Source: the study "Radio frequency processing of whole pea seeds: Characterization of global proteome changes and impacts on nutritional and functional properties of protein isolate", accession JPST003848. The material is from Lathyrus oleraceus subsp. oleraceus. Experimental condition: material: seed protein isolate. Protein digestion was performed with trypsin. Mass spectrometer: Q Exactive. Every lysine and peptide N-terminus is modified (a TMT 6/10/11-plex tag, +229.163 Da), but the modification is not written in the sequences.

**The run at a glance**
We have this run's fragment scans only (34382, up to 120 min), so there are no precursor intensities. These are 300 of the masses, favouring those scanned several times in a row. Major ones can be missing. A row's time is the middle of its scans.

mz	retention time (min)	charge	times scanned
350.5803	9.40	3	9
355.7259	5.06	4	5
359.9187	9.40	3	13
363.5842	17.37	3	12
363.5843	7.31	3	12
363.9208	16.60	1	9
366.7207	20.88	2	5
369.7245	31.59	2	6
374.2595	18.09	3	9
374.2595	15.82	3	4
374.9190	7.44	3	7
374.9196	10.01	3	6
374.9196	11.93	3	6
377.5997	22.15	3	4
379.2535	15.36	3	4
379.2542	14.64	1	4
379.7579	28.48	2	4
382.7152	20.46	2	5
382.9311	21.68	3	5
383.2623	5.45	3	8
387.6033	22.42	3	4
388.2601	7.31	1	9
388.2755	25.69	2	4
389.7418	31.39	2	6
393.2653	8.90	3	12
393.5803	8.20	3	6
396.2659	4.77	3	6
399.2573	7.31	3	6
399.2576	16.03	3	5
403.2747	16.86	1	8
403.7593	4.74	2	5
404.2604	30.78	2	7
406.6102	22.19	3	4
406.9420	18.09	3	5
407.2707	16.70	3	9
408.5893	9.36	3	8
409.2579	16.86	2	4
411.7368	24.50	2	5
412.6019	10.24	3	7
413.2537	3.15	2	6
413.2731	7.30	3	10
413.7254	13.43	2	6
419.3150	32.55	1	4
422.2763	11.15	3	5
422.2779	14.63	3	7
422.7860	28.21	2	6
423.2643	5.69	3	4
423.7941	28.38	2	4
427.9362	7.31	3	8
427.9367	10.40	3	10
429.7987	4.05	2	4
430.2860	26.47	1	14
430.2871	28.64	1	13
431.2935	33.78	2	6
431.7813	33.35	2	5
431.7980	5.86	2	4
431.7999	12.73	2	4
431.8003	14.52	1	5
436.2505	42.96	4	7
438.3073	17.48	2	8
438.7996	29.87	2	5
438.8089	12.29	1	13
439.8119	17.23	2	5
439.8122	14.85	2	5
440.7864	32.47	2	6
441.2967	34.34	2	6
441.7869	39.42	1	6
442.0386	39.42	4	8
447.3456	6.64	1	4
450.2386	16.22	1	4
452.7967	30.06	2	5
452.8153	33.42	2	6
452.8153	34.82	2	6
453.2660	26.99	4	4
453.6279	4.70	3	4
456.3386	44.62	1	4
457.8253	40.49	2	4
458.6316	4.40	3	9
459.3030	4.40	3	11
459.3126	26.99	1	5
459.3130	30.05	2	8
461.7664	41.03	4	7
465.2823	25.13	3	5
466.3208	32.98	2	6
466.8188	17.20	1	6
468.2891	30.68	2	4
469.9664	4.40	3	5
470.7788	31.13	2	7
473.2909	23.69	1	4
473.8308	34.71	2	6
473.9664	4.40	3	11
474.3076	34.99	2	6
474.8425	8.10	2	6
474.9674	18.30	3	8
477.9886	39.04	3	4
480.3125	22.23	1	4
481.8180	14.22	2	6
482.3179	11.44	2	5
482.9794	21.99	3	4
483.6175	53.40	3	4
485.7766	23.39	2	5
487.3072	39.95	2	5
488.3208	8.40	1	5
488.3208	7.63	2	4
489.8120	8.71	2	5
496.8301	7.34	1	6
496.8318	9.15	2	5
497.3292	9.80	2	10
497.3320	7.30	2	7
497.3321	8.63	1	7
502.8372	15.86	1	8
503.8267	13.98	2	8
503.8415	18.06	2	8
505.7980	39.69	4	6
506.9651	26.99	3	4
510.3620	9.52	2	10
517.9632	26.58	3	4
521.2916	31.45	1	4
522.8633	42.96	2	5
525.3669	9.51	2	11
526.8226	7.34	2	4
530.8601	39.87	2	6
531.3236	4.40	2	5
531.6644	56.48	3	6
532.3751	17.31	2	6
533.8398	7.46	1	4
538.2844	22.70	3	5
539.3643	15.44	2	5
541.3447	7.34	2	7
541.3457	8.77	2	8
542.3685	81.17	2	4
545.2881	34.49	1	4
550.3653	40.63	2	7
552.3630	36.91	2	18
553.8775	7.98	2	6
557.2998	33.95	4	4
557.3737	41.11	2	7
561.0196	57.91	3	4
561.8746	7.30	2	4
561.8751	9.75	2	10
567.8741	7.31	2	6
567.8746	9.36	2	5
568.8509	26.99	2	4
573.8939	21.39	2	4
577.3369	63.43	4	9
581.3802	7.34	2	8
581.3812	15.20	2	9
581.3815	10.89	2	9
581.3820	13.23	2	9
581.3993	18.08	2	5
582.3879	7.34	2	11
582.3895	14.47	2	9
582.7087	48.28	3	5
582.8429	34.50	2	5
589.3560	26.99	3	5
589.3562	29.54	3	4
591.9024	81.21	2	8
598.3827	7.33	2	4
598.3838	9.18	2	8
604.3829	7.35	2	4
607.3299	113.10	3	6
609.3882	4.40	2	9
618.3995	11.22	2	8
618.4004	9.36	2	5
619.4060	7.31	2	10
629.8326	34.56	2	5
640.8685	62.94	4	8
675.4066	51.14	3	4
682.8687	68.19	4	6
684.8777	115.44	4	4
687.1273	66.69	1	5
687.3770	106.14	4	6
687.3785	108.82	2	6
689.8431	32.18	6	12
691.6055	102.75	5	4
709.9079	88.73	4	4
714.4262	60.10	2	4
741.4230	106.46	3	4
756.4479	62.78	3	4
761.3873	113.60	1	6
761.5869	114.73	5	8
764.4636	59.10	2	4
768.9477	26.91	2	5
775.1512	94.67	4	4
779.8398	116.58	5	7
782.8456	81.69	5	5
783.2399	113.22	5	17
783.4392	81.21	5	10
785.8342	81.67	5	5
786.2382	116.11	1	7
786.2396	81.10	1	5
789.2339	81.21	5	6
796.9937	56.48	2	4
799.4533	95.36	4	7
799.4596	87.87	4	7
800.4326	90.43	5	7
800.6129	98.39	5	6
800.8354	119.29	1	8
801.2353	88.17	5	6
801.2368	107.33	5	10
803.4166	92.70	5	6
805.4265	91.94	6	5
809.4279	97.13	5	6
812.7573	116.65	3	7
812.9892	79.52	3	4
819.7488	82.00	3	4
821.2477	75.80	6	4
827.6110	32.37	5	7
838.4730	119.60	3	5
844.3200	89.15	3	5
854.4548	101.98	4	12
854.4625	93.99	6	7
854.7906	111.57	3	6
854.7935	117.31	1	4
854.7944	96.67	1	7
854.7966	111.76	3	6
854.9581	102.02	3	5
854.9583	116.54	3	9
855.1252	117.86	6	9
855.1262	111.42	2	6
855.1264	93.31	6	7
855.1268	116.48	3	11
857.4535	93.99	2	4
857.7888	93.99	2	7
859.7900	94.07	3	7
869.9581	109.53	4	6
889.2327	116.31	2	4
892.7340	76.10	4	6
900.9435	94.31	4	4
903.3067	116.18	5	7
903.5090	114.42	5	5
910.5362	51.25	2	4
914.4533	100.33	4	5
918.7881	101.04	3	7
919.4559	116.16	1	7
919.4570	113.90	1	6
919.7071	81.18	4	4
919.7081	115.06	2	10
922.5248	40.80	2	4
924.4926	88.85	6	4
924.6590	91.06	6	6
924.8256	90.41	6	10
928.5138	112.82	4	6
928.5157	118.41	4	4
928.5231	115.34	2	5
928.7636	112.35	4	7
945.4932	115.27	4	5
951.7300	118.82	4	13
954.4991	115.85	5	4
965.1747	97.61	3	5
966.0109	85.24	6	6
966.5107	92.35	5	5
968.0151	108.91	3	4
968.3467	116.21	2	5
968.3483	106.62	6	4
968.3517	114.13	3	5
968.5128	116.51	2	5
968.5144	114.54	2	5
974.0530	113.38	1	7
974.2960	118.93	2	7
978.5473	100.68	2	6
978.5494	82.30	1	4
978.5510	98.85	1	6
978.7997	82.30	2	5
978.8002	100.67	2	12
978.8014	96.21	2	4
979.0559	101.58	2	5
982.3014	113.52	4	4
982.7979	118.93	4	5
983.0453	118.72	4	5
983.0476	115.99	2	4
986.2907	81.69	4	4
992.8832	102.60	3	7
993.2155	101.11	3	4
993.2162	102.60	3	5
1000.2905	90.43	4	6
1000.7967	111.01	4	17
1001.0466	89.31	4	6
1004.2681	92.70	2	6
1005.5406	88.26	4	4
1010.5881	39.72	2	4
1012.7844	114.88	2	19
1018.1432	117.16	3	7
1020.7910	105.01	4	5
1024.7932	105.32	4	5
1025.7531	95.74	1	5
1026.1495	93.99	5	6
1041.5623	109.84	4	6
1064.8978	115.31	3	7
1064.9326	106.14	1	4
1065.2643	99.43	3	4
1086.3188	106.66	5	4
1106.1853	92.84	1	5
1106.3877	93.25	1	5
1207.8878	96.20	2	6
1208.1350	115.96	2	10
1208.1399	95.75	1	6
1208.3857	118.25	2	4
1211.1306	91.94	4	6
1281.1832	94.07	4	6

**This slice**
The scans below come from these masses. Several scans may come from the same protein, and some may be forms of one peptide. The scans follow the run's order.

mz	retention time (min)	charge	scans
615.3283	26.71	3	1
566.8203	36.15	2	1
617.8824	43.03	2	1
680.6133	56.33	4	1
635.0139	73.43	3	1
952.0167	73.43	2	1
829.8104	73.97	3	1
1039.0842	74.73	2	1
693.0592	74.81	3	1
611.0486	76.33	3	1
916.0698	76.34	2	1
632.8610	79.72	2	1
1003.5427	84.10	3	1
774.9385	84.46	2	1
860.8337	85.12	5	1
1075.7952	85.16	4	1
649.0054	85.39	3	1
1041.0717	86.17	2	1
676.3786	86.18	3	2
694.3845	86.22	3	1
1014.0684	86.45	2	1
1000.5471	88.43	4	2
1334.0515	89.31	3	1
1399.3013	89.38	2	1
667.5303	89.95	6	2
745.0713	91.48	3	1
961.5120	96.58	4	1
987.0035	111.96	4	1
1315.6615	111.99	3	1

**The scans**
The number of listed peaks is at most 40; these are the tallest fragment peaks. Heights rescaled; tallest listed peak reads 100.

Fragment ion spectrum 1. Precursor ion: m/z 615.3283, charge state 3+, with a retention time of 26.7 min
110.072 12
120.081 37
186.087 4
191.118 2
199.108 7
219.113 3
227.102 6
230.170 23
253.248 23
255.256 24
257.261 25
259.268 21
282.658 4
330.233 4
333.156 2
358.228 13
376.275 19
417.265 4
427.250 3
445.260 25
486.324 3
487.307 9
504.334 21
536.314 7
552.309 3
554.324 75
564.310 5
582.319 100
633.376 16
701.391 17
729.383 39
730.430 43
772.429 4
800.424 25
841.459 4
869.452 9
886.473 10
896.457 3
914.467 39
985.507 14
Matched peaks: 376.275 is y(1) +K, 504.334 is y(2) +Q, 633.376 is y(3) +E, 730.430 is y(4) +P, 358.228 is b(1) +Q, 445.260 is b(2) +S, 582.319 is b(3) +H, 729.383 is b(4) +F, 800.424 is b(5) +A, 914.467 is b(6) +N, 985.507 is b(7) +A, 486.324 is y(2)-H2O, 487.307 is y(2)-NH3, 841.459 is y(5)-H2O, 427.250 is b(2)-H2O, 564.310 is b(3)-H2O, 282.658 is b(3)-H2O²⁺, 896.457 is b(6)-H2O, 330.233 is a(1), 417.265 is a(2), 554.324 is a(3), 701.391 is a(4), 772.429 is a(5), 886.473 is a(6), 186.087 is internal-AN, 191.118 is internal-FA-CO, 199.108 is internal-EP-CO, 219.113 is internal-FA, 227.102 is internal-EP, 333.156 is internal-FAN, 110.072 is Imm-H, 120.081 is Imm-F, 230.170 is whole tag
Match: QSHFANAEPEQK (prob. 99%)

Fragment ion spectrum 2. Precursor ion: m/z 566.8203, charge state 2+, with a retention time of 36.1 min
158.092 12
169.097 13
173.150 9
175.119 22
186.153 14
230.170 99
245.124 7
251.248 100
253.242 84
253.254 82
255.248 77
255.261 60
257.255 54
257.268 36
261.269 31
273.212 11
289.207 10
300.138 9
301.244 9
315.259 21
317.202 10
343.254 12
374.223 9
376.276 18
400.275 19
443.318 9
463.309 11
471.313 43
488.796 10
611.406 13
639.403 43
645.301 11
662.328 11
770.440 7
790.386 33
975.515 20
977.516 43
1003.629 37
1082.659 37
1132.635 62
Matched peaks: 175.119 is y(1) +R, 662.328 is y(6), 790.386 is y(8) +GA, 343.254 is b(1) +I, 400.275 is b(2) +G, 471.313 is b(3) +A, 639.403 is b(5) +PA, 770.440 is b(6) +M, 158.092 is y(1)-NH3, 245.124 is y(2)-NH3, 645.301 is y(6)-NH3, 315.259 is a(1), 443.318 is a(3), 611.406 is a(5), 1132.635 is precursor, 300.138 is internal-PAM, 230.170 is whole tag
Match: IGAPAMTSR (prob. 99%)

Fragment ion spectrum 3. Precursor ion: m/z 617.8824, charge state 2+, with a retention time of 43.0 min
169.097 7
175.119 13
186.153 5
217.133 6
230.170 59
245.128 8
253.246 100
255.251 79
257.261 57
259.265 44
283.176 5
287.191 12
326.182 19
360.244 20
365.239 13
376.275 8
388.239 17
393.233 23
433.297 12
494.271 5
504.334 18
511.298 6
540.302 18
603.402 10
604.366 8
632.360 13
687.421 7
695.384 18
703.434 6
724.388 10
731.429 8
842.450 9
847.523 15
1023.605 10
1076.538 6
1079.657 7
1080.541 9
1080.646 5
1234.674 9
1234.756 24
Matched peaks: 376.275 is y(1) +K, 433.297 is y(2) +G, 504.334 is y(3) +A, 603.402 is y(4) +V, 847.523 is y(6) +PF, 287.191 is b(1) +G, 388.239 is b(2) +T, 632.360 is b(4) +PF, 731.429 is b(5) +V, 360.244 is a(2), 604.366 is a(4), 703.434 is a(5), 1234.756 is precursor, 230.170 is whole tag
Match: GTPFVAGK (prob. 99%)
Probable second peptide in the scan: YFPSPAPAR, 2+, precursor 617.84. Ions: 175.119 is y(1), 511.298 is y(5), 540.302 is b(2), 695.384 is y(7), 724.388 is b(4), 842.450 is y(8)

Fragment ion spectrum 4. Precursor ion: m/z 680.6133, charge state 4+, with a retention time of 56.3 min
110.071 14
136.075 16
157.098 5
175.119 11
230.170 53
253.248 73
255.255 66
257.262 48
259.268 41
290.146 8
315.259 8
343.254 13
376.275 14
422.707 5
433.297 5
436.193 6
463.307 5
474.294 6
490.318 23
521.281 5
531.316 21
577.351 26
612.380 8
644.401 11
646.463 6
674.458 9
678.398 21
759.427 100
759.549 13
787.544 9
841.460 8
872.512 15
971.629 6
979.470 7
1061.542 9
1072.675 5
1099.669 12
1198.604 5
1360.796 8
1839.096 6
Matched peaks: 376.275 is y(1) +K, 433.297 is y(2) +G, 490.318 is y(3) +G, 577.351 is y(4) +S, 678.398 is y(5) +T, 841.460 is y(6) +Y, 1061.542 is y(8) +GY, 1198.604 is y(9) +H, 343.254 is b(1) +I, 474.294 is b(2) +M, 531.316 is b(3) +G, 644.401 is b(4) +L, 759.427 is b(5) +D, 872.512 is b(6) +L, 315.259 is a(1), 436.193 is internal-PSGGH, 110.071 is Imm-H, 136.075 is Imm-Y, 230.170 is whole tag
Match: IMGLDLPSGGHLTHGYYTSGGK (prob. 99%)

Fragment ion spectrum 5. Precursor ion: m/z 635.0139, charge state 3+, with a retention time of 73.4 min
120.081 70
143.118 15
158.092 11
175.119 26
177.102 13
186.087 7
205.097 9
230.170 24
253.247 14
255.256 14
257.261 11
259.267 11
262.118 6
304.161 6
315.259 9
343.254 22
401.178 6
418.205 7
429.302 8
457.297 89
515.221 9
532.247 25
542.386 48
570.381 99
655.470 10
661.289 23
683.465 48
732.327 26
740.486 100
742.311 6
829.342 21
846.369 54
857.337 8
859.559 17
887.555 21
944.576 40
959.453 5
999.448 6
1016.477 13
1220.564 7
Matched peaks: 175.119 is y(1) +R, 304.161 is y(2) +E, 418.205 is y(3) +N, 532.247 is y(4) +N, 661.289 is y(5) +E, 732.327 is y(6) +A, 846.369 is y(7) +N, 959.453 is y(8) +I, 1016.477 is y(9) +G, 1220.564 is y(11) +GF, 343.254 is b(1) +L, 457.297 is b(2) +N, 570.381 is b(3) +L, 683.465 is b(4) +L, 740.486 is b(5) +G, 887.555 is b(6) +F, 944.576 is b(7) +G, 158.092 is y(1)-NH3, 401.178 is y(3)-NH3, 515.221 is y(4)-NH3, 829.342 is y(7)-NH3, 999.448 is y(9)-NH3, 315.259 is a(1), 429.302 is a(2), 542.386 is a(3), 655.470 is a(4), 859.559 is a(6), 177.102 is internal-GF-CO, 186.087 is internal-NA, 205.097 is internal-GF, 262.118 is internal-GFG, 120.081 is Imm-F, 230.170 is whole tag
Match: LNLLGFGINAENNER (prob. 50%) / LNLIGFGINAENNER (prob. 50%)
Mass alone cannot separate the I and L versions.

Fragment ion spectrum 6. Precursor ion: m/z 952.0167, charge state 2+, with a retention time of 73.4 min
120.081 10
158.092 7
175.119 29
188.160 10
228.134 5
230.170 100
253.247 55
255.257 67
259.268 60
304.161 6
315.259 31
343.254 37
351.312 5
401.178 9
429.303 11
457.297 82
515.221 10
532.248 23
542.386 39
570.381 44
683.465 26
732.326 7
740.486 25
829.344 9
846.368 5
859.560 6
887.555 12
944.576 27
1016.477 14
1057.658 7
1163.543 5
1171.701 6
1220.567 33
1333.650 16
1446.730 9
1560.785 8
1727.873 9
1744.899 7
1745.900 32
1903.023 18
Matched peaks: 175.119 is y(1) +R, 304.161 is y(2) +E, 532.248 is y(4) +NN, 732.326 is y(6) +AE, 846.368 is y(7) +N, 1016.477 is y(9) +GI, 1163.543 is y(10) +F, 1220.567 is y(11) +G, 1333.650 is y(12) +L, 1446.730 is y(13) +L, 1560.785 is y(14) +N, 343.254 is b(1) +L, 457.297 is b(2) +N, 570.381 is b(3) +L, 683.465 is b(4) +L, 740.486 is b(5) +G, 887.555 is b(6) +F, 944.576 is b(7) +G, 1057.658 is b(8) +I, 1171.701 is b(9) +N, 158.092 is y(1)-NH3, 401.178 is y(3)-NH3, 515.221 is y(4)-NH3, 829.344 is y(7)-NH3, 315.259 is a(1), 429.303 is a(2), 542.386 is a(3), 859.560 is a(6), 1903.023 is precursor, 228.134 is internal-NL, 120.081 is Imm-F, 230.170 is whole tag
Match: LNLLGFGINAENNER (prob. 50%) / LNLIGFGINAENNER (prob. 50%)
Mass alone cannot separate the I and L versions.

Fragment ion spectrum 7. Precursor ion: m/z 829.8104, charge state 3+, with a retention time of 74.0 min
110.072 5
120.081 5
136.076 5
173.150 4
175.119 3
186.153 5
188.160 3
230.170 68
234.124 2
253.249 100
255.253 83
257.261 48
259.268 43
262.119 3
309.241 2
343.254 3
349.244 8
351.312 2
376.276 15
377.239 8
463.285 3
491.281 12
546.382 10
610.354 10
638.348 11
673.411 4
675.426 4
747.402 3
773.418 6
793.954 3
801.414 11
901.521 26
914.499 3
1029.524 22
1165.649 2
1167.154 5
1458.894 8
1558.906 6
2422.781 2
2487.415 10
Matched peaks: 376.276 is y(1) +K, 546.382 is y(3) +GL, 675.426 is y(4) +E, 901.521 is y(6) +PE, 673.411 is y(8)²⁺ +SK, 1458.894 is y(9) +I, 377.239 is b(1) +F, 491.281 is b(2) +N, 638.348 is b(3) +F, 801.414 is b(4) +Y, 914.499 is b(5) +L, 1029.524 is b(6) +D, 793.954 is b(9)²⁺ +ISK, 349.244 is a(1), 463.285 is a(2), 610.354 is a(3), 773.418 is a(4), 2487.415 is precursor, 120.081 is Imm-F, 136.076 is Imm-Y, 230.170 is whole tag
Match: FNFYLDISKPEEGLK (prob. 99%)

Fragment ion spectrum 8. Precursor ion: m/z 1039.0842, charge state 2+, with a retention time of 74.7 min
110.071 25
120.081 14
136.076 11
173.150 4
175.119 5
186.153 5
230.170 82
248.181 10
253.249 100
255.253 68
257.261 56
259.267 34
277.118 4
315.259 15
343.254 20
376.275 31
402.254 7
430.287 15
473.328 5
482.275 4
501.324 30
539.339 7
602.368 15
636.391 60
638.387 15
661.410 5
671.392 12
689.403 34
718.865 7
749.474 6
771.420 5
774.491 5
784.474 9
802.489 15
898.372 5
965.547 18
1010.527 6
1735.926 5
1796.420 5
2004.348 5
Matched peaks: 376.275 is y(1) +K, 539.339 is y(2) +Y, 636.391 is y(3) +P, 749.474 is y(4) +L, 343.254 is b(1) +I, 430.287 is b(2) +S, 501.324 is b(3) +A, 602.368 is b(4) +T, 689.403 is b(5) +S, 802.489 is b(6) +I, 965.547 is b(7) +Y, 671.392 is b(5)-H2O, 784.474 is b(6)-H2O, 315.259 is a(1), 473.328 is a(3), 661.410 is a(5), 774.491 is a(6), 277.118 is internal-FE, 120.081 is Imm-F, 136.076 is Imm-Y, 230.170 is whole tag
Match: ISATSIYFESLPYK (prob. 99%)

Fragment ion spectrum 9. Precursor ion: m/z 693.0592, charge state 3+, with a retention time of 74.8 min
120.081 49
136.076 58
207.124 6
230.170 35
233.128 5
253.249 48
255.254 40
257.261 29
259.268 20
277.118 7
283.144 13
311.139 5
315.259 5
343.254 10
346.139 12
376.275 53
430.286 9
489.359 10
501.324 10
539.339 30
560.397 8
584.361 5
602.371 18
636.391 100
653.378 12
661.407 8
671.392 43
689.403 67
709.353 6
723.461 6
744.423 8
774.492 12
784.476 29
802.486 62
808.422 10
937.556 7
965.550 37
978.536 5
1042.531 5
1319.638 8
Same neutral mass as scan 8, in a different charge state and at about the same time. Recurring here: that scan's b(3), b(4), b(5), b(6), b(7), y(1), y(2) and y(3).
Matched peaks: 376.275 is y(1) +K, 539.339 is y(2) +Y, 636.391 is y(3) +P, 343.254 is b(1) +I, 430.286 is b(2) +S, 501.324 is b(3) +A, 602.371 is b(4) +T, 689.403 is b(5) +S, 802.486 is b(6) +I, 965.550 is b(7) +Y, 584.361 is b(4)-H2O, 671.392 is b(5)-H2O, 784.476 is b(6)-H2O, 315.259 is a(1), 661.407 is a(5), 774.492 is a(6), 937.556 is a(7), 277.118 is internal-FE, 283.144 is internal-YF-CO, 311.139 is internal-YF, 120.081 is Imm-F, 136.076 is Imm-Y, 230.170 is whole tag
Match: ISATSIYFESLPYK (prob. 99%)

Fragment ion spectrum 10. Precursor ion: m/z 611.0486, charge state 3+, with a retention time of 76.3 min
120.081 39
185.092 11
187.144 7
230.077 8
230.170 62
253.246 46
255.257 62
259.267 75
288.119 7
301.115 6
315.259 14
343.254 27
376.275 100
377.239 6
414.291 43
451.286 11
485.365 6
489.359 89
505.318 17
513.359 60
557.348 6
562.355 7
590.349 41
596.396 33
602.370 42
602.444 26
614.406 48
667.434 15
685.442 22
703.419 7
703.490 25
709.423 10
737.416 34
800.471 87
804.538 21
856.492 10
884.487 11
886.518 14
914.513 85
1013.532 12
Matched peaks: 376.275 is y(1) +K, 489.359 is y(2) +L, 602.444 is y(3) +L, 703.490 is y(4) +T, 804.538 is y(5) +T, 709.423 is y(11)²⁺, 343.254 is b(1) +I, 414.291 is b(2) +A, 513.359 is b(3) +V, 614.406 is b(4) +T, 685.442 is b(5) +A, 800.471 is b(6) +D, 914.513 is b(7) +N, 596.396 is b(4)-H2O, 667.434 is b(5)-H2O, 315.259 is a(1), 485.365 is a(3), 886.518 is a(7), 230.077 is internal-DN, 288.119 is internal-TAD, 301.115 is internal-ADN, 230.170 is whole tag
Match: IAVTADNITTLLK (prob. 99%)

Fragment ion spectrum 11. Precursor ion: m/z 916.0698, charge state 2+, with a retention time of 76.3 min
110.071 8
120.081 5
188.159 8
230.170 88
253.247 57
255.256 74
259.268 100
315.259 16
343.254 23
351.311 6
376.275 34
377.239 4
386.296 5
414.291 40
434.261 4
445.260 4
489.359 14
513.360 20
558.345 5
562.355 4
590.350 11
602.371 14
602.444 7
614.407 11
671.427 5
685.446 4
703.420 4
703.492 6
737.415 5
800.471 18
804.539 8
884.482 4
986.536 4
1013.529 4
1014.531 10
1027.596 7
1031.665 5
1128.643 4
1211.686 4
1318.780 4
The same neutral mass as scan 10, at another charge and at about the same time. The peaks in common include scan 10's b(4), b(5), b(6), y(1), y(2), y(3), y(4) and y(5).
Matched peaks: 376.275 is y(1) +K, 489.359 is y(2) +L, 602.444 is y(3) +L, 703.492 is y(4) +T, 804.539 is y(5) +T, 1031.665 is y(7) +NI, 1318.780 is y(10) +TAD, 343.254 is b(1) +I, 414.291 is b(2) +A, 513.360 is b(3) +V, 614.407 is b(4) +T, 685.446 is b(5) +A, 800.471 is b(6) +D, 1027.596 is b(8) +NI, 1128.643 is b(9) +T, 1211.686 is b(10)-H2O, 315.259 is a(1), 386.296 is a(2), 230.170 is whole tag
Match: IAVTADNITTLLK (prob. 99%)

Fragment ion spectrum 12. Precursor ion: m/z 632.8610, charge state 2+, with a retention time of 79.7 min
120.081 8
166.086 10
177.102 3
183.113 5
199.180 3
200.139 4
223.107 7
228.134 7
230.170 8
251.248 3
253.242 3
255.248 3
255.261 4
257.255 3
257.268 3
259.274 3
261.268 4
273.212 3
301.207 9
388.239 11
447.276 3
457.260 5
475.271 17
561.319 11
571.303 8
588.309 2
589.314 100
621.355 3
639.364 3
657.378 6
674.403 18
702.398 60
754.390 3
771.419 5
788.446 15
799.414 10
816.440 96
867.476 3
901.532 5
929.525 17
Matched peaks: 166.086 is y(1) +F, 223.107 is y(2) +G, 301.207 is b(1) +A, 388.239 is b(2) +S, 475.271 is b(3) +S, 589.314 is b(4) +N, 702.398 is b(5) +L, 816.440 is b(6) +N, 929.525 is b(7) +L, 457.260 is b(3)-H2O, 571.303 is b(4)-H2O, 799.414 is b(6)-NH3, 273.212 is a(1), 447.276 is a(3), 561.319 is a(4), 674.403 is a(5), 788.446 is a(6), 901.532 is a(7), 200.139 is internal-NL-CO, 228.134 is internal-NL, 120.081 is Imm-F, 230.170 is whole tag
Match: ASSNLNLLGF (prob. 99%)

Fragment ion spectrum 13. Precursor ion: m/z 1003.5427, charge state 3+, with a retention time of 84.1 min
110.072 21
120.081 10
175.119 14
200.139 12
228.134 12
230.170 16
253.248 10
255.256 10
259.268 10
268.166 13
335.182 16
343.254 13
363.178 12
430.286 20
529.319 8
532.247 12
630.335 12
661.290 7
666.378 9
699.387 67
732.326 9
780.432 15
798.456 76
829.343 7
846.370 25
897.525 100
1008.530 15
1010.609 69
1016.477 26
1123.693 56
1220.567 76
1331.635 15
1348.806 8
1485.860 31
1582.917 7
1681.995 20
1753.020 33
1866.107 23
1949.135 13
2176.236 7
Matched peaks: 175.119 is y(1) +R, 532.247 is y(4) +NNE, 661.290 is y(5) +E, 732.326 is y(6) +A, 846.370 is y(7) +N, 1016.477 is y(9) +GI, 1220.567 is y(11) +GF, 829.343 is y(7)-NH3, 268.166 is internal-PVA, 110.072 is Imm-H, 120.081 is Imm-F, 230.170 is whole tag
Match: AGHPVAITASSNLNLLGFGINAENNER (prob. 90%)

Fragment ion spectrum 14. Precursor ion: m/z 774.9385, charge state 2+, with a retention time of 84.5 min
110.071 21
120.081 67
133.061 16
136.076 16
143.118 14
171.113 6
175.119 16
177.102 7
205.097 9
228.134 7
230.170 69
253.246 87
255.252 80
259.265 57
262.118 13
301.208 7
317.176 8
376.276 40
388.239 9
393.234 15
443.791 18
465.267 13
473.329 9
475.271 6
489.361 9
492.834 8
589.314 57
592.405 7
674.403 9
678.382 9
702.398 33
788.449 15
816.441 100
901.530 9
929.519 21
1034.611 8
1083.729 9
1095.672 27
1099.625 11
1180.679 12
Against scan 12, the neutral mass is about 284.15 Da heavier. Recurring here: that scan's b(1), b(2), b(3), b(4), b(5), b(6) and b(7).
Matched peaks: 133.061 is y(1) +N, 301.208 is b(1) +A, 388.239 is b(2) +S, 475.271 is b(3) +S, 589.314 is b(4) +N, 702.398 is b(5) +L, 816.441 is b(6) +N, 929.519 is b(7) +L, 1099.625 is b(9) +LG, 228.134 is y(2)-H2O, 674.403 is a(5), 788.449 is a(6), 901.530 is a(7), 262.118 is internal-GFG, 120.081 is Imm-F, 230.170 is whole tag
Match: ASSNLNLLGFGIN (prob. 99%)

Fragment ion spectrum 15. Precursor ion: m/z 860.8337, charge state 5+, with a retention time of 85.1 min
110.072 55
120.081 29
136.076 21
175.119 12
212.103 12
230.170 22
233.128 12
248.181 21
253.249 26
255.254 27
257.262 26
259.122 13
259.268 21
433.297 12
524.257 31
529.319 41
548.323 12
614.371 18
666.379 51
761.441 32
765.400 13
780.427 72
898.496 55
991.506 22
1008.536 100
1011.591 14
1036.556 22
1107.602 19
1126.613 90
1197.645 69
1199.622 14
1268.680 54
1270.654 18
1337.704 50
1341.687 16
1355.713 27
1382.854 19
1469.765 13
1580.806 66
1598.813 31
Matched peaks: 175.119 is y(1) +R, 524.257 is y(4) +PHD, 765.400 is y(6) +LQ, 1036.556 is y(9) +TAV, 1199.622 is y(10) +Y, 1270.654 is y(11) +A, 1341.687 is y(12) +A, 614.371 is b(4), 761.441 is b(5) +F, 898.496 is b(6) +H, 1011.591 is b(7) +L, 1126.613 is b(8) +D, 1197.645 is b(9) +A, 1268.680 is b(10) +A, 1355.713 is b(11) +S, 1598.813 is b(13) +WG, 1337.704 is b(11)-H2O, 1580.806 is b(13)-H2O, 110.072 is Imm-H, 120.081 is Imm-F, 136.076 is Imm-Y, 230.170 is whole tag
Match: ALEAFHLDAASWGVNVQPYSGSPANFAAYTAVLQPHDR (prob. 90%)

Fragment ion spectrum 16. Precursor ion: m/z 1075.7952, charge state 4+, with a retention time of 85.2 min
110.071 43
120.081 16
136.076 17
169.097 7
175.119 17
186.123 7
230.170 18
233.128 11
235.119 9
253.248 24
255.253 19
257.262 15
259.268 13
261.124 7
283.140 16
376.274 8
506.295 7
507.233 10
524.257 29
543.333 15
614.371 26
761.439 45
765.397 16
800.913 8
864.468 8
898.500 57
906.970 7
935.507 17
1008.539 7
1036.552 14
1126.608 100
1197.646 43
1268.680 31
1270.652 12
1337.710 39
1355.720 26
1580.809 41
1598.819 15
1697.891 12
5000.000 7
The same neutral mass as scan 15, in a different charge state and at about the same time. Shared peaks include scan 15's b(10), b(11), b(13), y(1), y(4), y(6), y(9) and y(11).
Matched peaks: 175.119 is y(1) +R, 524.257 is y(4) +PHD, 765.397 is y(6) +LQ, 864.468 is y(7) +V, 935.507 is y(8) +A, 1036.552 is y(9) +T, 1270.652 is y(11) +AY, 543.333 is b(3) +ALE, 614.371 is b(4) +A, 761.439 is b(5) +F, 898.500 is b(6) +H, 506.295 is b(7)²⁺ +L, 1126.608 is b(8) +D, 1197.646 is b(9) +A, 1268.680 is b(10) +A, 1355.720 is b(11) +S, 1598.819 is b(13) +WG, 1697.891 is b(14) +V, 507.233 is y(4)-NH3, 1337.710 is b(11)-H2O, 1580.809 is b(13)-H2O, 169.097 is internal-PA, 233.128 is internal-PY-CO, 235.119 is internal-PH, 261.124 is internal-PY, 283.140 is internal-PAN, 110.071 is Imm-H, 120.081 is Imm-F, 136.076 is Imm-Y, 230.170 is whole tag
Match: ALEAFHLDAASWGVNVQPYSGSPANFAAYTAVLQPHDR (prob. 90%)

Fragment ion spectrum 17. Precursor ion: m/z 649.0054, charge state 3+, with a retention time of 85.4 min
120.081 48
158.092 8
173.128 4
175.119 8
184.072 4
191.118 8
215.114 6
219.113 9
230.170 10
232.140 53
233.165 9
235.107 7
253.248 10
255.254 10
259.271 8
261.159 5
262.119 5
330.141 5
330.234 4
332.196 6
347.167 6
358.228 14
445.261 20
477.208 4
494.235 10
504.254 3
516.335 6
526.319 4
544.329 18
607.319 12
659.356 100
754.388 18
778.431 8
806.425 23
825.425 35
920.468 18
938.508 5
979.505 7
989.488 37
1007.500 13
Matched peaks: 175.119 is y(1) +R, 232.140 is y(2) +G, 347.167 is y(3) +D, 494.235 is y(4) +F, 607.319 is y(5) +L, 754.388 is y(6) +F, 825.425 is y(7) +A, 938.508 is y(8) +I, 358.228 is b(1) +Q, 445.261 is b(2) +S, 544.329 is b(3) +V, 659.356 is b(4) +D, 806.425 is b(5) +F, 920.468 is b(6) +N, 1007.500 is b(7) +S, 158.092 is y(1)-NH3, 215.114 is y(2)-NH3, 330.141 is y(3)-NH3, 477.208 is y(4)-NH3, 526.319 is b(3)-H2O, 989.488 is b(7)-H2O, 330.234 is a(1), 516.335 is a(3), 778.431 is a(5), 979.505 is a(7), 191.118 is internal-AF-CO, 219.113 is internal-AF, 233.165 is internal-FL-CO, 261.159 is internal-FL, 262.119 is internal-FN, 332.196 is internal-IAF, 120.081 is Imm-F, 230.170 is whole tag
Match: QSVDFNSIAFLFDGR (prob. 99%)

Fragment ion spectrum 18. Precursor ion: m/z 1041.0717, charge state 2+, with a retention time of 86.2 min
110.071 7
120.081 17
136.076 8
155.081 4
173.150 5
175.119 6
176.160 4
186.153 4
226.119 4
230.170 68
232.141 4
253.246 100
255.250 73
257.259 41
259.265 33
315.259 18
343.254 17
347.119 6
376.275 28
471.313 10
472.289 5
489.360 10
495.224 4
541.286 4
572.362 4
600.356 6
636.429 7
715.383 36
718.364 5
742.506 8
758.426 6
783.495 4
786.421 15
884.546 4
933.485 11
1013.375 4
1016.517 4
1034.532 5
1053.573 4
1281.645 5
Matched peaks: 376.275 is y(1) +K, 489.360 is y(2) +L, 636.429 is y(3) +F, 783.495 is y(4) +F, 884.546 is y(5) +T, 343.254 is b(1) +L, 471.313 is b(2) +Q, 600.356 is b(3) +E, 715.383 is b(4) +D, 786.421 is b(5) +A, 933.485 is b(6) +F, 1034.532 is b(7) +T, 1016.517 is b(7)-H2O, 315.259 is a(1), 572.362 is a(3), 758.426 is a(5), 120.081 is Imm-F, 136.076 is Imm-Y, 230.170 is whole tag
Match: LQEDAFTYTFFLK (prob. 99%)

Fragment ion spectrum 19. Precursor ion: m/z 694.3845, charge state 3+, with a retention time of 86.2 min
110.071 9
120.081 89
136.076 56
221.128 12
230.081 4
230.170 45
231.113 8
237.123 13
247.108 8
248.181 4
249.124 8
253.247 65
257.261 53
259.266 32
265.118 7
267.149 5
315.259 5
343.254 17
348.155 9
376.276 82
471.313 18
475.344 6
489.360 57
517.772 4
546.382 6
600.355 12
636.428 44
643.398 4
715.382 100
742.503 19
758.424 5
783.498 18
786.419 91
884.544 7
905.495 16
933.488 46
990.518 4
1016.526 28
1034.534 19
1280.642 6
The same neutral mass as scan 18, in a different charge state and at about the same time. Recurring here: that scan's b(5), b(6), b(7), y(1), y(2), y(3), y(4) and y(5).
Matched peaks: 376.276 is y(1) +K, 489.360 is y(2) +L, 636.428 is y(3) +F, 783.498 is y(4) +F, 884.544 is y(5) +T, 343.254 is b(1) +L, 471.313 is b(2) +Q, 600.355 is b(3) +E, 715.382 is b(4) +D, 786.419 is b(5) +A, 933.488 is b(6) +F, 1034.534 is b(7) +T, 1016.526 is b(7)-H2O, 1280.642 is b(9)-H2O, 315.259 is a(1), 758.424 is a(5), 905.495 is a(6), 221.128 is internal-FT-CO, 231.113 is internal-FT-H2O, 237.123 is internal-TY-CO, 247.108 is internal-TY-H2O, 249.124 is internal-FT, 265.118 is internal-TY, 120.081 is Imm-F, 136.076 is Imm-Y, 230.170 is whole tag
Match: LQEDAFTYTFFLK (prob. 99%)

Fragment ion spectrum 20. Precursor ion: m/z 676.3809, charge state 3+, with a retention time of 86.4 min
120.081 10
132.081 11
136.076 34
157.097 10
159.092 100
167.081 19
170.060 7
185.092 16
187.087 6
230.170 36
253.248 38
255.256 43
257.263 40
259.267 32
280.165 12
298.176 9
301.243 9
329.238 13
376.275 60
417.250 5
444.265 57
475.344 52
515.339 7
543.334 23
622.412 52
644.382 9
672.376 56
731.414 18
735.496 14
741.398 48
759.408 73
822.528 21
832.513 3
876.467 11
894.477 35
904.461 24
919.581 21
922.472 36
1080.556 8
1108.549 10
Matched peaks: 376.275 is y(1) +K, 475.344 is y(2) +V, 622.412 is y(3) +F, 735.496 is y(4) +L, 822.528 is y(5) +S, 919.581 is y(6) +P, 329.238 is b(1) +V, 444.265 is b(2) +D, 543.334 is b(3) +V, 672.376 is b(4) +E, 759.408 is b(5) +S, 922.472 is b(6) +Y, 1108.549 is b(7) +W, 741.398 is b(5)-H2O, 904.461 is b(6)-H2O, 301.243 is a(1), 515.339 is a(3), 644.382 is a(4), 731.414 is a(5), 894.477 is a(6), 1080.556 is a(7), 157.097 is internal-PS-CO, 167.081 is internal-PS-H2O, 185.092 is internal-PS, 280.165 is internal-PSL-H2O, 298.176 is internal-PSL, 120.081 is Imm-F, 136.076 is Imm-Y, 159.092 is Imm-W, 230.170 is whole tag
Match: VDVESYWPSLFVK (prob. 99%)

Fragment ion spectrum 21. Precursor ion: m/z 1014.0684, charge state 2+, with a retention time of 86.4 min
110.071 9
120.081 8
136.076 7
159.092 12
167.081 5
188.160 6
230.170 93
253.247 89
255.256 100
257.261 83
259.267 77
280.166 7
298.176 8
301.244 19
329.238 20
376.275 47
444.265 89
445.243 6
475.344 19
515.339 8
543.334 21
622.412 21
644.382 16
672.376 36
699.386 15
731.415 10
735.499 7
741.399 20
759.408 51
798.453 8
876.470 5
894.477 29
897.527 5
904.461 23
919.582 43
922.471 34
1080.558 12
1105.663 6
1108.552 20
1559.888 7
Same neutral mass as scan 20, in a different charge state and at about the same time. Shared peaks include scan 20's b(5), b(6), b(7), y(1), y(2), y(3), y(4) and y(6).
Matched peaks: 376.275 is y(1) +K, 475.344 is y(2) +V, 622.412 is y(3) +F, 735.499 is y(4) +L, 919.582 is y(6) +PS, 1105.663 is y(7) +W, 329.238 is b(1) +V, 444.265 is b(2) +D, 543.334 is b(3) +V, 672.376 is b(4) +E, 759.408 is b(5) +S, 922.471 is b(6) +Y, 1108.552 is b(7) +W, 741.399 is b(5)-H2O, 904.461 is b(6)-H2O, 301.244 is a(1), 515.339 is a(3), 644.382 is a(4), 731.415 is a(5), 894.477 is a(6), 1080.558 is a(7), 280.166 is internal-PSL-H2O, 298.176 is internal-PSL, 445.243 is internal-PSLF, 120.081 is Imm-F, 136.076 is Imm-Y, 159.092 is Imm-W, 230.170 is whole tag
Match: VDVESYWPSLFVK (prob. 99%)

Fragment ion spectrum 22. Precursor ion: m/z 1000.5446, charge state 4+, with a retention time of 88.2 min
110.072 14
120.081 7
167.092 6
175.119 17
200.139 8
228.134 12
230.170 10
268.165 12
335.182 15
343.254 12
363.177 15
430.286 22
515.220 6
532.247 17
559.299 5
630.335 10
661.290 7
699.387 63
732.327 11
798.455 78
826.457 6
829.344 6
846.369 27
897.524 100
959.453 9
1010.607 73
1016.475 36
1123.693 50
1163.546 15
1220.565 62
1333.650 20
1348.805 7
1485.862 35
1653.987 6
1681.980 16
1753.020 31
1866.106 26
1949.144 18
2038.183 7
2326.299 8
Against scan 13, this peptide measures about 990.54 Da heavier. The peaks in common include scan 13's y(1), y(4), y(5), y(6), y(7), y(9) and y(11).
Matched peaks: 175.119 is y(1) +R, 532.247 is y(4) +NNE, 661.290 is y(5) +E, 732.327 is y(6) +A, 846.369 is y(7) +N, 959.453 is y(8) +I, 1016.475 is y(9) +G, 1163.546 is y(10) +F, 1220.565 is y(11) +G, 1333.650 is y(12) +L, 343.254 is b(1) +L, 430.286 is b(2) +S, 699.387 is b(5) +PGD, 798.455 is b(6) +V, 897.524 is b(7) +V, 1010.607 is b(8) +I, 1123.693 is b(9) +I, 1348.805 is b(12) +PAG, 1485.862 is b(13) +H, 1681.980 is b(15) +PV, 1753.020 is b(16) +A, 1866.106 is b(17) +I, 2038.183 is b(19) +TA, 2326.299 is b(22) +SSN, 515.220 is y(4)-NH3, 829.344 is y(7)-NH3, 1949.144 is b(18)-H2O, 1653.987 is a(15), 200.139 is internal-NL-CO, 228.134 is internal-NL, 268.165 is internal-PVA, 363.177 is internal-PAGH, 559.299 is internal-PAGHPV, 110.072 is Imm-H, 120.081 is Imm-F, 230.170 is whole tag
Match: LSPGDVVIIPAGHPVAITASSNLNLLGFGINAENNER (prob. 99%)

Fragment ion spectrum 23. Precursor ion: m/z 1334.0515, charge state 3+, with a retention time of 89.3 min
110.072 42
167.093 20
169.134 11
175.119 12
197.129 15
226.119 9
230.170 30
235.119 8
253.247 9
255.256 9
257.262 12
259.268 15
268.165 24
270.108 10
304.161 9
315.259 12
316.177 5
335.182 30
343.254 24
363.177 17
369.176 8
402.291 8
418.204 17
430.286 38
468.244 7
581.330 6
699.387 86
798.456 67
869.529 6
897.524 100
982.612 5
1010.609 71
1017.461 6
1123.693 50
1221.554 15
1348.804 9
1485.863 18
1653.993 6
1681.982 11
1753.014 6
Relative to scan 22, the neutral mass is about 0.98 Da heavier. Recurring here: that scan's b(7), b(8), b(9), b(12), b(13), b(15), b(16) and y(1). Shifted by that mass: that scan's y(9) to 1017.461, y(11) to 1221.554.
Matched peaks: 175.119 is y(1) +R, 304.161 is y(2) +E, 418.204 is y(3) +N, 1017.461 is y(9), 1221.554 is y(11) +GF, 343.254 is b(1) +L, 430.286 is b(2) +S, 699.387 is b(5) +PGD, 798.456 is b(6) +V, 897.524 is b(7) +V, 1010.609 is b(8) +I, 1123.693 is b(9) +I, 1348.804 is b(12) +PAG, 1485.863 is b(13) +H, 1681.982 is b(15) +PV, 1753.014 is b(16) +A, 315.259 is a(1), 402.291 is a(2), 869.529 is a(7), 982.612 is a(8), 1653.993 is a(15), 169.134 is internal-PV-CO, 197.129 is internal-PV, 226.119 is internal-PAG, 235.119 is internal-HP, 268.165 is internal-PVA, 270.108 is internal-PGD, 363.177 is internal-PAGH, 369.176 is internal-PGDV, 468.244 is internal-PGDVV, 581.330 is internal-PGDVVI, 110.072 is Imm-H, 230.170 is whole tag
Match: LSPGDVVIIPAGHPVAITASSNLNLLGFGINAEN[Deamidated]NER (prob. 75%) / LSPGDVVIIPAGHPVAITASSNLNLLGFGIN[Deamidated]AENNER (prob. 10%) / something unlisted (prob. 15%)
These differ only in where the modification sits.

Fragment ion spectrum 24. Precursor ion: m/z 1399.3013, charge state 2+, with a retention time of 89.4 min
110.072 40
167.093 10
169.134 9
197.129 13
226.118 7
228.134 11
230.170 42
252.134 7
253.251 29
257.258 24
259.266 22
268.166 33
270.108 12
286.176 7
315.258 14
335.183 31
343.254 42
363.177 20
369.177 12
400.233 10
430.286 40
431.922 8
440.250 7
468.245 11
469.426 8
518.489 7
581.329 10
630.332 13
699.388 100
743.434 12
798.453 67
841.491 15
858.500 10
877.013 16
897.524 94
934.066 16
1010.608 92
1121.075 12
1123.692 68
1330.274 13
Compared with scan 22, this peptide measures about 1201.56 Da lighter. The peaks in common include that scan's b(1), b(2), b(5), b(6), b(7), b(8) and b(9).
Matched peaks: 343.254 is b(1) +L, 430.286 is b(2) +S, 699.388 is b(5) +PGD, 798.453 is b(6) +V, 897.524 is b(7) +V, 1010.608 is b(8) +I, 1123.692 is b(9) +I, 743.434 is b(13)²⁺, 841.491 is b(15)²⁺ +PV, 877.013 is b(16)²⁺ +A, 315.258 is a(1), 169.134 is internal-PV-CO, 197.129 is internal-PV, 226.118 is internal-PAG, 228.134 is internal-NL, 268.166 is internal-PVA, 270.108 is internal-PGD, 286.176 is internal-AIT, 363.177 is internal-PAGH, 369.177 is internal-PGDV, 468.245 is internal-PGDVV, 581.329 is internal-PGDVVI, 110.072 is Imm-H, 230.170 is whole tag
Match: LSPGDVVIIPAGHPVAITASSNLNLL (prob. 90%)

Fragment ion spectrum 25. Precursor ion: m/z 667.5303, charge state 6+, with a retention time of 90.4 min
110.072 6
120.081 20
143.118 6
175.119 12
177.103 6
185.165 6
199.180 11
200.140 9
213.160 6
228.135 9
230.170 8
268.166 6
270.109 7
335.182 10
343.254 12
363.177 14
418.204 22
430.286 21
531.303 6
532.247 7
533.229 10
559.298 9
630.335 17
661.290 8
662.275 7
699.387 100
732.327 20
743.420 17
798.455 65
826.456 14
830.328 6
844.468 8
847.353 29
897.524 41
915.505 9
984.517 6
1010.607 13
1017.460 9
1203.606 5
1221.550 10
Compared with scan 22, the neutral mass is about 0.99 Da heavier. Recurring here: scan 22's b(5), b(6), b(7), b(8), y(1), y(4), y(5) and y(6). Shifted by that mass: scan 22's y(7) to 847.353, y(9) to 1017.460, y(11) to 1221.550.
Matched peaks: 175.119 is y(1) +R, 418.204 is y(3) +NE, 532.247 is y(4) +N, 661.290 is y(5) +E, 732.327 is y(6) +A, 847.353 is y(7) +N[Deamidated], 1017.460 is y(9) +GI, 1221.550 is y(11) +GF, 343.254 is b(1) +L, 430.286 is b(2) +S, 699.387 is b(5) +PGD, 798.455 is b(6) +V, 897.524 is b(7) +V, 1010.607 is b(8) +I, 830.328 is y(7)-NH3, 185.165 is internal-VI-CO, 200.140 is internal-NL-CO, 213.160 is internal-VI, 228.135 is internal-NL, 268.166 is internal-PVA, 270.109 is internal-PGD, 363.177 is internal-PAGH, 559.298 is internal-PAGHPV, 110.072 is Imm-H, 120.081 is Imm-F, 230.170 is whole tag
Match: LSPGDVVIIPAGHPVAITASSNLNLLGFGIN[Deamidated]AENNER (prob. 75%) / LSPGDVVIIPAGHPVAITASSNLNLLGFGINAEN[Deamidated]NER (prob. 15%)
These differ only in where the modification sits.

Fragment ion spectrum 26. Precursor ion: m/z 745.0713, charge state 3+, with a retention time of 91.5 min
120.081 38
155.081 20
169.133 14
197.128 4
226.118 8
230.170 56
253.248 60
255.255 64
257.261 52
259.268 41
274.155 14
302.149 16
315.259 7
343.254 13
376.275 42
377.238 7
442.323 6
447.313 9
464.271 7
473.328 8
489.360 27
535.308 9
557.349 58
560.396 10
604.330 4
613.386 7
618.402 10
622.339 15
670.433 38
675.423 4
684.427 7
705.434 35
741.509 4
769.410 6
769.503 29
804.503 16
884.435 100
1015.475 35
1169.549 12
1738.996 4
Matched peaks: 376.275 is y(1) +K, 489.360 is y(2) +L, 618.402 is y(3) +E, 705.434 is y(4) +S, 804.503 is y(5) +V, 377.238 is b(1) +F, 464.271 is b(2) +S, 535.308 is b(3) +A, 622.339 is b(4) +S, 769.410 is b(5) +F, 884.435 is b(6) +D, 1015.475 is b(7) +M, 1169.549 is b(9) +PG, 604.330 is b(4)-H2O, 302.149 is internal-PGF, 120.081 is Imm-F, 230.170 is whole tag
Match: FSASFDMPGFLVSELK (prob. 99%)

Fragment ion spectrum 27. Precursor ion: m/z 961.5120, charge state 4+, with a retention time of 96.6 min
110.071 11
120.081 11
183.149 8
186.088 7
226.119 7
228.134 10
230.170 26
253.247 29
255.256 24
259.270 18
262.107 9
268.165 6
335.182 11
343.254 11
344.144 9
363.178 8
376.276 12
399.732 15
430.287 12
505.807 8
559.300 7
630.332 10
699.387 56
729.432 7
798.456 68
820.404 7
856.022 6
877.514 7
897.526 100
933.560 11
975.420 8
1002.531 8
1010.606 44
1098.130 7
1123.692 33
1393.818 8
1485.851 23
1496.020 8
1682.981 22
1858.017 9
Against scan 22, the neutral mass is about 156.13 Da lighter. Shared peaks include scan 22's b(1), b(2), b(5), b(6), b(7), b(8), b(9) and b(13).
Matched peaks: 343.254 is b(1) +L, 430.287 is b(2) +S, 699.387 is b(5) +PGD, 798.456 is b(6) +V, 897.526 is b(7) +V, 1010.606 is b(8) +I, 1123.692 is b(9) +I, 1485.851 is b(13), 933.560 is b(17)²⁺, 186.088 is internal-NA, 226.119 is internal-PAG, 228.134 is internal-NL, 268.165 is internal-PVA, 363.178 is internal-PAGH, 559.300 is internal-PAGHPV, 110.071 is Imm-H, 120.081 is Imm-F, 230.170 is whole tag
Match: LSPGDVVIIPAGHPVAITASSNLNLLGFGINAENNE (prob. 90%)

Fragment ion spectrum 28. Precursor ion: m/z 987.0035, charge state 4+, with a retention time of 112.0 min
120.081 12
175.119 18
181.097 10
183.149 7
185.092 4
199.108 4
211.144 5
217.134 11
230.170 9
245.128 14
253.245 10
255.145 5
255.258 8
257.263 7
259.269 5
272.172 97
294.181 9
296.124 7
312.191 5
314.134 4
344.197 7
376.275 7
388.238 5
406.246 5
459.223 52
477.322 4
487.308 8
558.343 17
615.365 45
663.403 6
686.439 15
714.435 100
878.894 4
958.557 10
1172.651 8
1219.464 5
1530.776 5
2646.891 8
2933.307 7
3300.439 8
Matched peaks: 175.119 is y(1) +R, 272.172 is y(2) +P, 388.238 is b(2) +SA, 487.308 is b(3) +V, 558.343 is b(4) +A, 615.365 is b(5) +G, 714.435 is b(6) +V, 958.557 is b(8) +PF, 1172.651 is b(10) +VD, 255.145 is y(2)-NH3, 686.439 is a(6), 181.097 is internal-PT-H2O, 183.149 is internal-IP-CO, 199.108 is internal-PT, 211.144 is internal-IP, 217.134 is internal-PF-CO, 245.128 is internal-PF, 294.181 is internal-PTI-H2O, 296.124 is internal-DPT-H2O, 312.191 is internal-PTI, 314.134 is internal-DPT, 344.197 is internal-VPF, 459.223 is internal-PFVD, 120.081 is Imm-F, 230.170 is whole tag
Match: SAVAGVPFVDVVTTMLDPTIPLTTSEWEEWGDPR (prob. 90%)

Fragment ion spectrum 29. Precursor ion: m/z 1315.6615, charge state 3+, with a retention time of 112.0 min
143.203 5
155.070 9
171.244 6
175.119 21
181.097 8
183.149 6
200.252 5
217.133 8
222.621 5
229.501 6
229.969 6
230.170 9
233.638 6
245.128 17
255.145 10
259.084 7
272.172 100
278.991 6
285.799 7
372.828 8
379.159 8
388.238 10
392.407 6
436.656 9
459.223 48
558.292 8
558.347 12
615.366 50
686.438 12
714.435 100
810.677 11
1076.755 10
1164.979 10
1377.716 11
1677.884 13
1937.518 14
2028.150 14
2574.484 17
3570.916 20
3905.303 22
The same neutral mass as scan 28, at another charge and at about the same time. The peaks in common include scan 28's b(2), b(4), b(5), b(6), y(1) and y(2).
Matched peaks: 175.119 is y(1) +R, 272.172 is y(2) +P, 388.238 is b(2) +SA, 558.347 is b(4) +VA, 615.366 is b(5) +G, 714.435 is b(6) +V, 255.145 is y(2)-NH3, 686.438 is a(6), 217.133 is internal-PF-CO, 245.128 is internal-PF, 459.223 is internal-PFVD, 558.292 is internal-PFVDV, 230.170 is whole tag
Match: SAVAGVPFVDVVTTMLDPTIPLTTSEWEEWGDPR (prob. 60%) / something unlisted (prob. 40%)

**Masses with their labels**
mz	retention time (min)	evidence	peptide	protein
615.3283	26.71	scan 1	QSHFANAEPEQK	cvc
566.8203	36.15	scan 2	IGAPAMTSR	Serine hydroxymethyltransferase (A0A9D4WP21)
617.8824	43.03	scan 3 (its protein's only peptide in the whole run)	GTPFVAGK	beta-glucosidase (A0A9D5AD22) (rests on one peptide)
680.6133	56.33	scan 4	IMGLDLPSGGHLTHGYYTSGGK	Serine hydroxymethyltransferase (A0A9D4WP21)
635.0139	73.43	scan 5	LNLLGFGINAENNER (I or L uncertain)	cvc
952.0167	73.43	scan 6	LNLLGFGINAENNER (I or L uncertain)	cvc
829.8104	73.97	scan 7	FNFYLDISKPEEGLK	Prolyl endopeptidase (A0A9D5ABH3)
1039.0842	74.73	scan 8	ISATSIYFESLPYK	Serine hydroxymethyltransferase (A0A9D4WP21)
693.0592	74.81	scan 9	ISATSIYFESLPYK	Serine hydroxymethyltransferase (A0A9D4WP21)
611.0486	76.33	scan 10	IAVTADNITTLLK	60S acidic ribosomal protein P1 (A0A9D4XNN1)
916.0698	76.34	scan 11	IAVTADNITTLLK	60S acidic ribosomal protein P1 (A0A9D4XNN1)
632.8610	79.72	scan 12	ASSNLNLLGF	cvc (or a close relative)
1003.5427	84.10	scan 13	AGHPVAITASSNLNLLGFGINAENNER	cvc
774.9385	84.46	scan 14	ASSNLNLLGFGIN	cvc (or a close relative)
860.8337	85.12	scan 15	ALEAFHLDAASWGVNVQPYSGSPANFAAYTAVLQPHDR	Serine hydroxymethyltransferase (A0A9D4WP21)
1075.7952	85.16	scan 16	ALEAFHLDAASWGVNVQPYSGSPANFAAYTAVLQPHDR	Serine hydroxymethyltransferase (A0A9D4WP21)
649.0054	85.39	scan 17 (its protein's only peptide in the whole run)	QSVDFNSIAFLFDGR	Small ubiquitin- modifier 1 (A0A9D5AKP3) (rests on one peptide)
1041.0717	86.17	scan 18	LQEDAFTYTFFLK	Prolyl endopeptidase (A0A9D5ABH3)
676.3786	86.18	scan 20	VDVESYWPSLFVK	60S acidic ribosomal protein P1 (A0A9D4XNN1)
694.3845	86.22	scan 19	LQEDAFTYTFFLK	Prolyl endopeptidase (A0A9D5ABH3)
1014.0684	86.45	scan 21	VDVESYWPSLFVK	60S acidic ribosomal protein P1 (A0A9D4XNN1)
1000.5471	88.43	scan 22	LSPGDVVIIPAGHPVAITASSNLNLLGFGINAENNER	cvc
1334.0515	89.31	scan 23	LSPGDVVIIPAGHPVAITASSNLNLLGFGINAEN[Deamidated]NER (site uncertain)	cvc
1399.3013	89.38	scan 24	LSPGDVVIIPAGHPVAITASSNLNLL	cvc
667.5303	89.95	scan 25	LSPGDVVIIPAGHPVAITASSNLNLLGFGIN[Deamidated]AENNER (site uncertain)	cvc
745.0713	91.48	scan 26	FSASFDMPGFLVSELK	Serine hydroxymethyltransferase (A0A9D4WP21)
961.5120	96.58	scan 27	LSPGDVVIIPAGHPVAITASSNLNLLGFGINAENNE	cvc
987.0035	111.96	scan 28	SAVAGVPFVDVVTTMLDPTIPLTTSEWEEWGDPR	Prolyl endopeptidase (A0A9D5ABH3)
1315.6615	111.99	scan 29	SAVAGVPFVDVVTTMLDPTIPLTTSEWEEWGDPR (uncertain)	Prolyl endopeptidase (A0A9D5ABH3), if the peptide is right

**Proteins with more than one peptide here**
- Scans 1, 5, 6, 12, 13, 14, 22, 23, 24, 25 and 27: 8 peptides of Convicilin (cvc, Q9M3X6). These scans cover residues 508-544 and 583-594 of its 613 residues. 2 of the peptides could also come from a close relative.
- Scans 2, 4, 8, 9, 15, 16 and 26: 5 peptides of Serine hydroxymethyltransferase (KIW84_052968, A0A9D4WP21). These scans cover residues 86-145, 147-160, 390-398 and 453-468 of its 471 residues.
- Scans 7, 18, 19 and 28: 3 peptides of Prolyl endopeptidase (KIW84_066336, A0A9D5ABH3). These scans cover residues 319-333, 632-665 and 743-755 of its 775 residues. Scan 29 may belong here too.
- Scans 10, 11, 20 and 21: 2 peptides of 60S acidic ribosomal protein P1 (KIW84_030067, A0A9D4XNN1). These scans cover residues 96-108 and 112-124 of its 186 residues.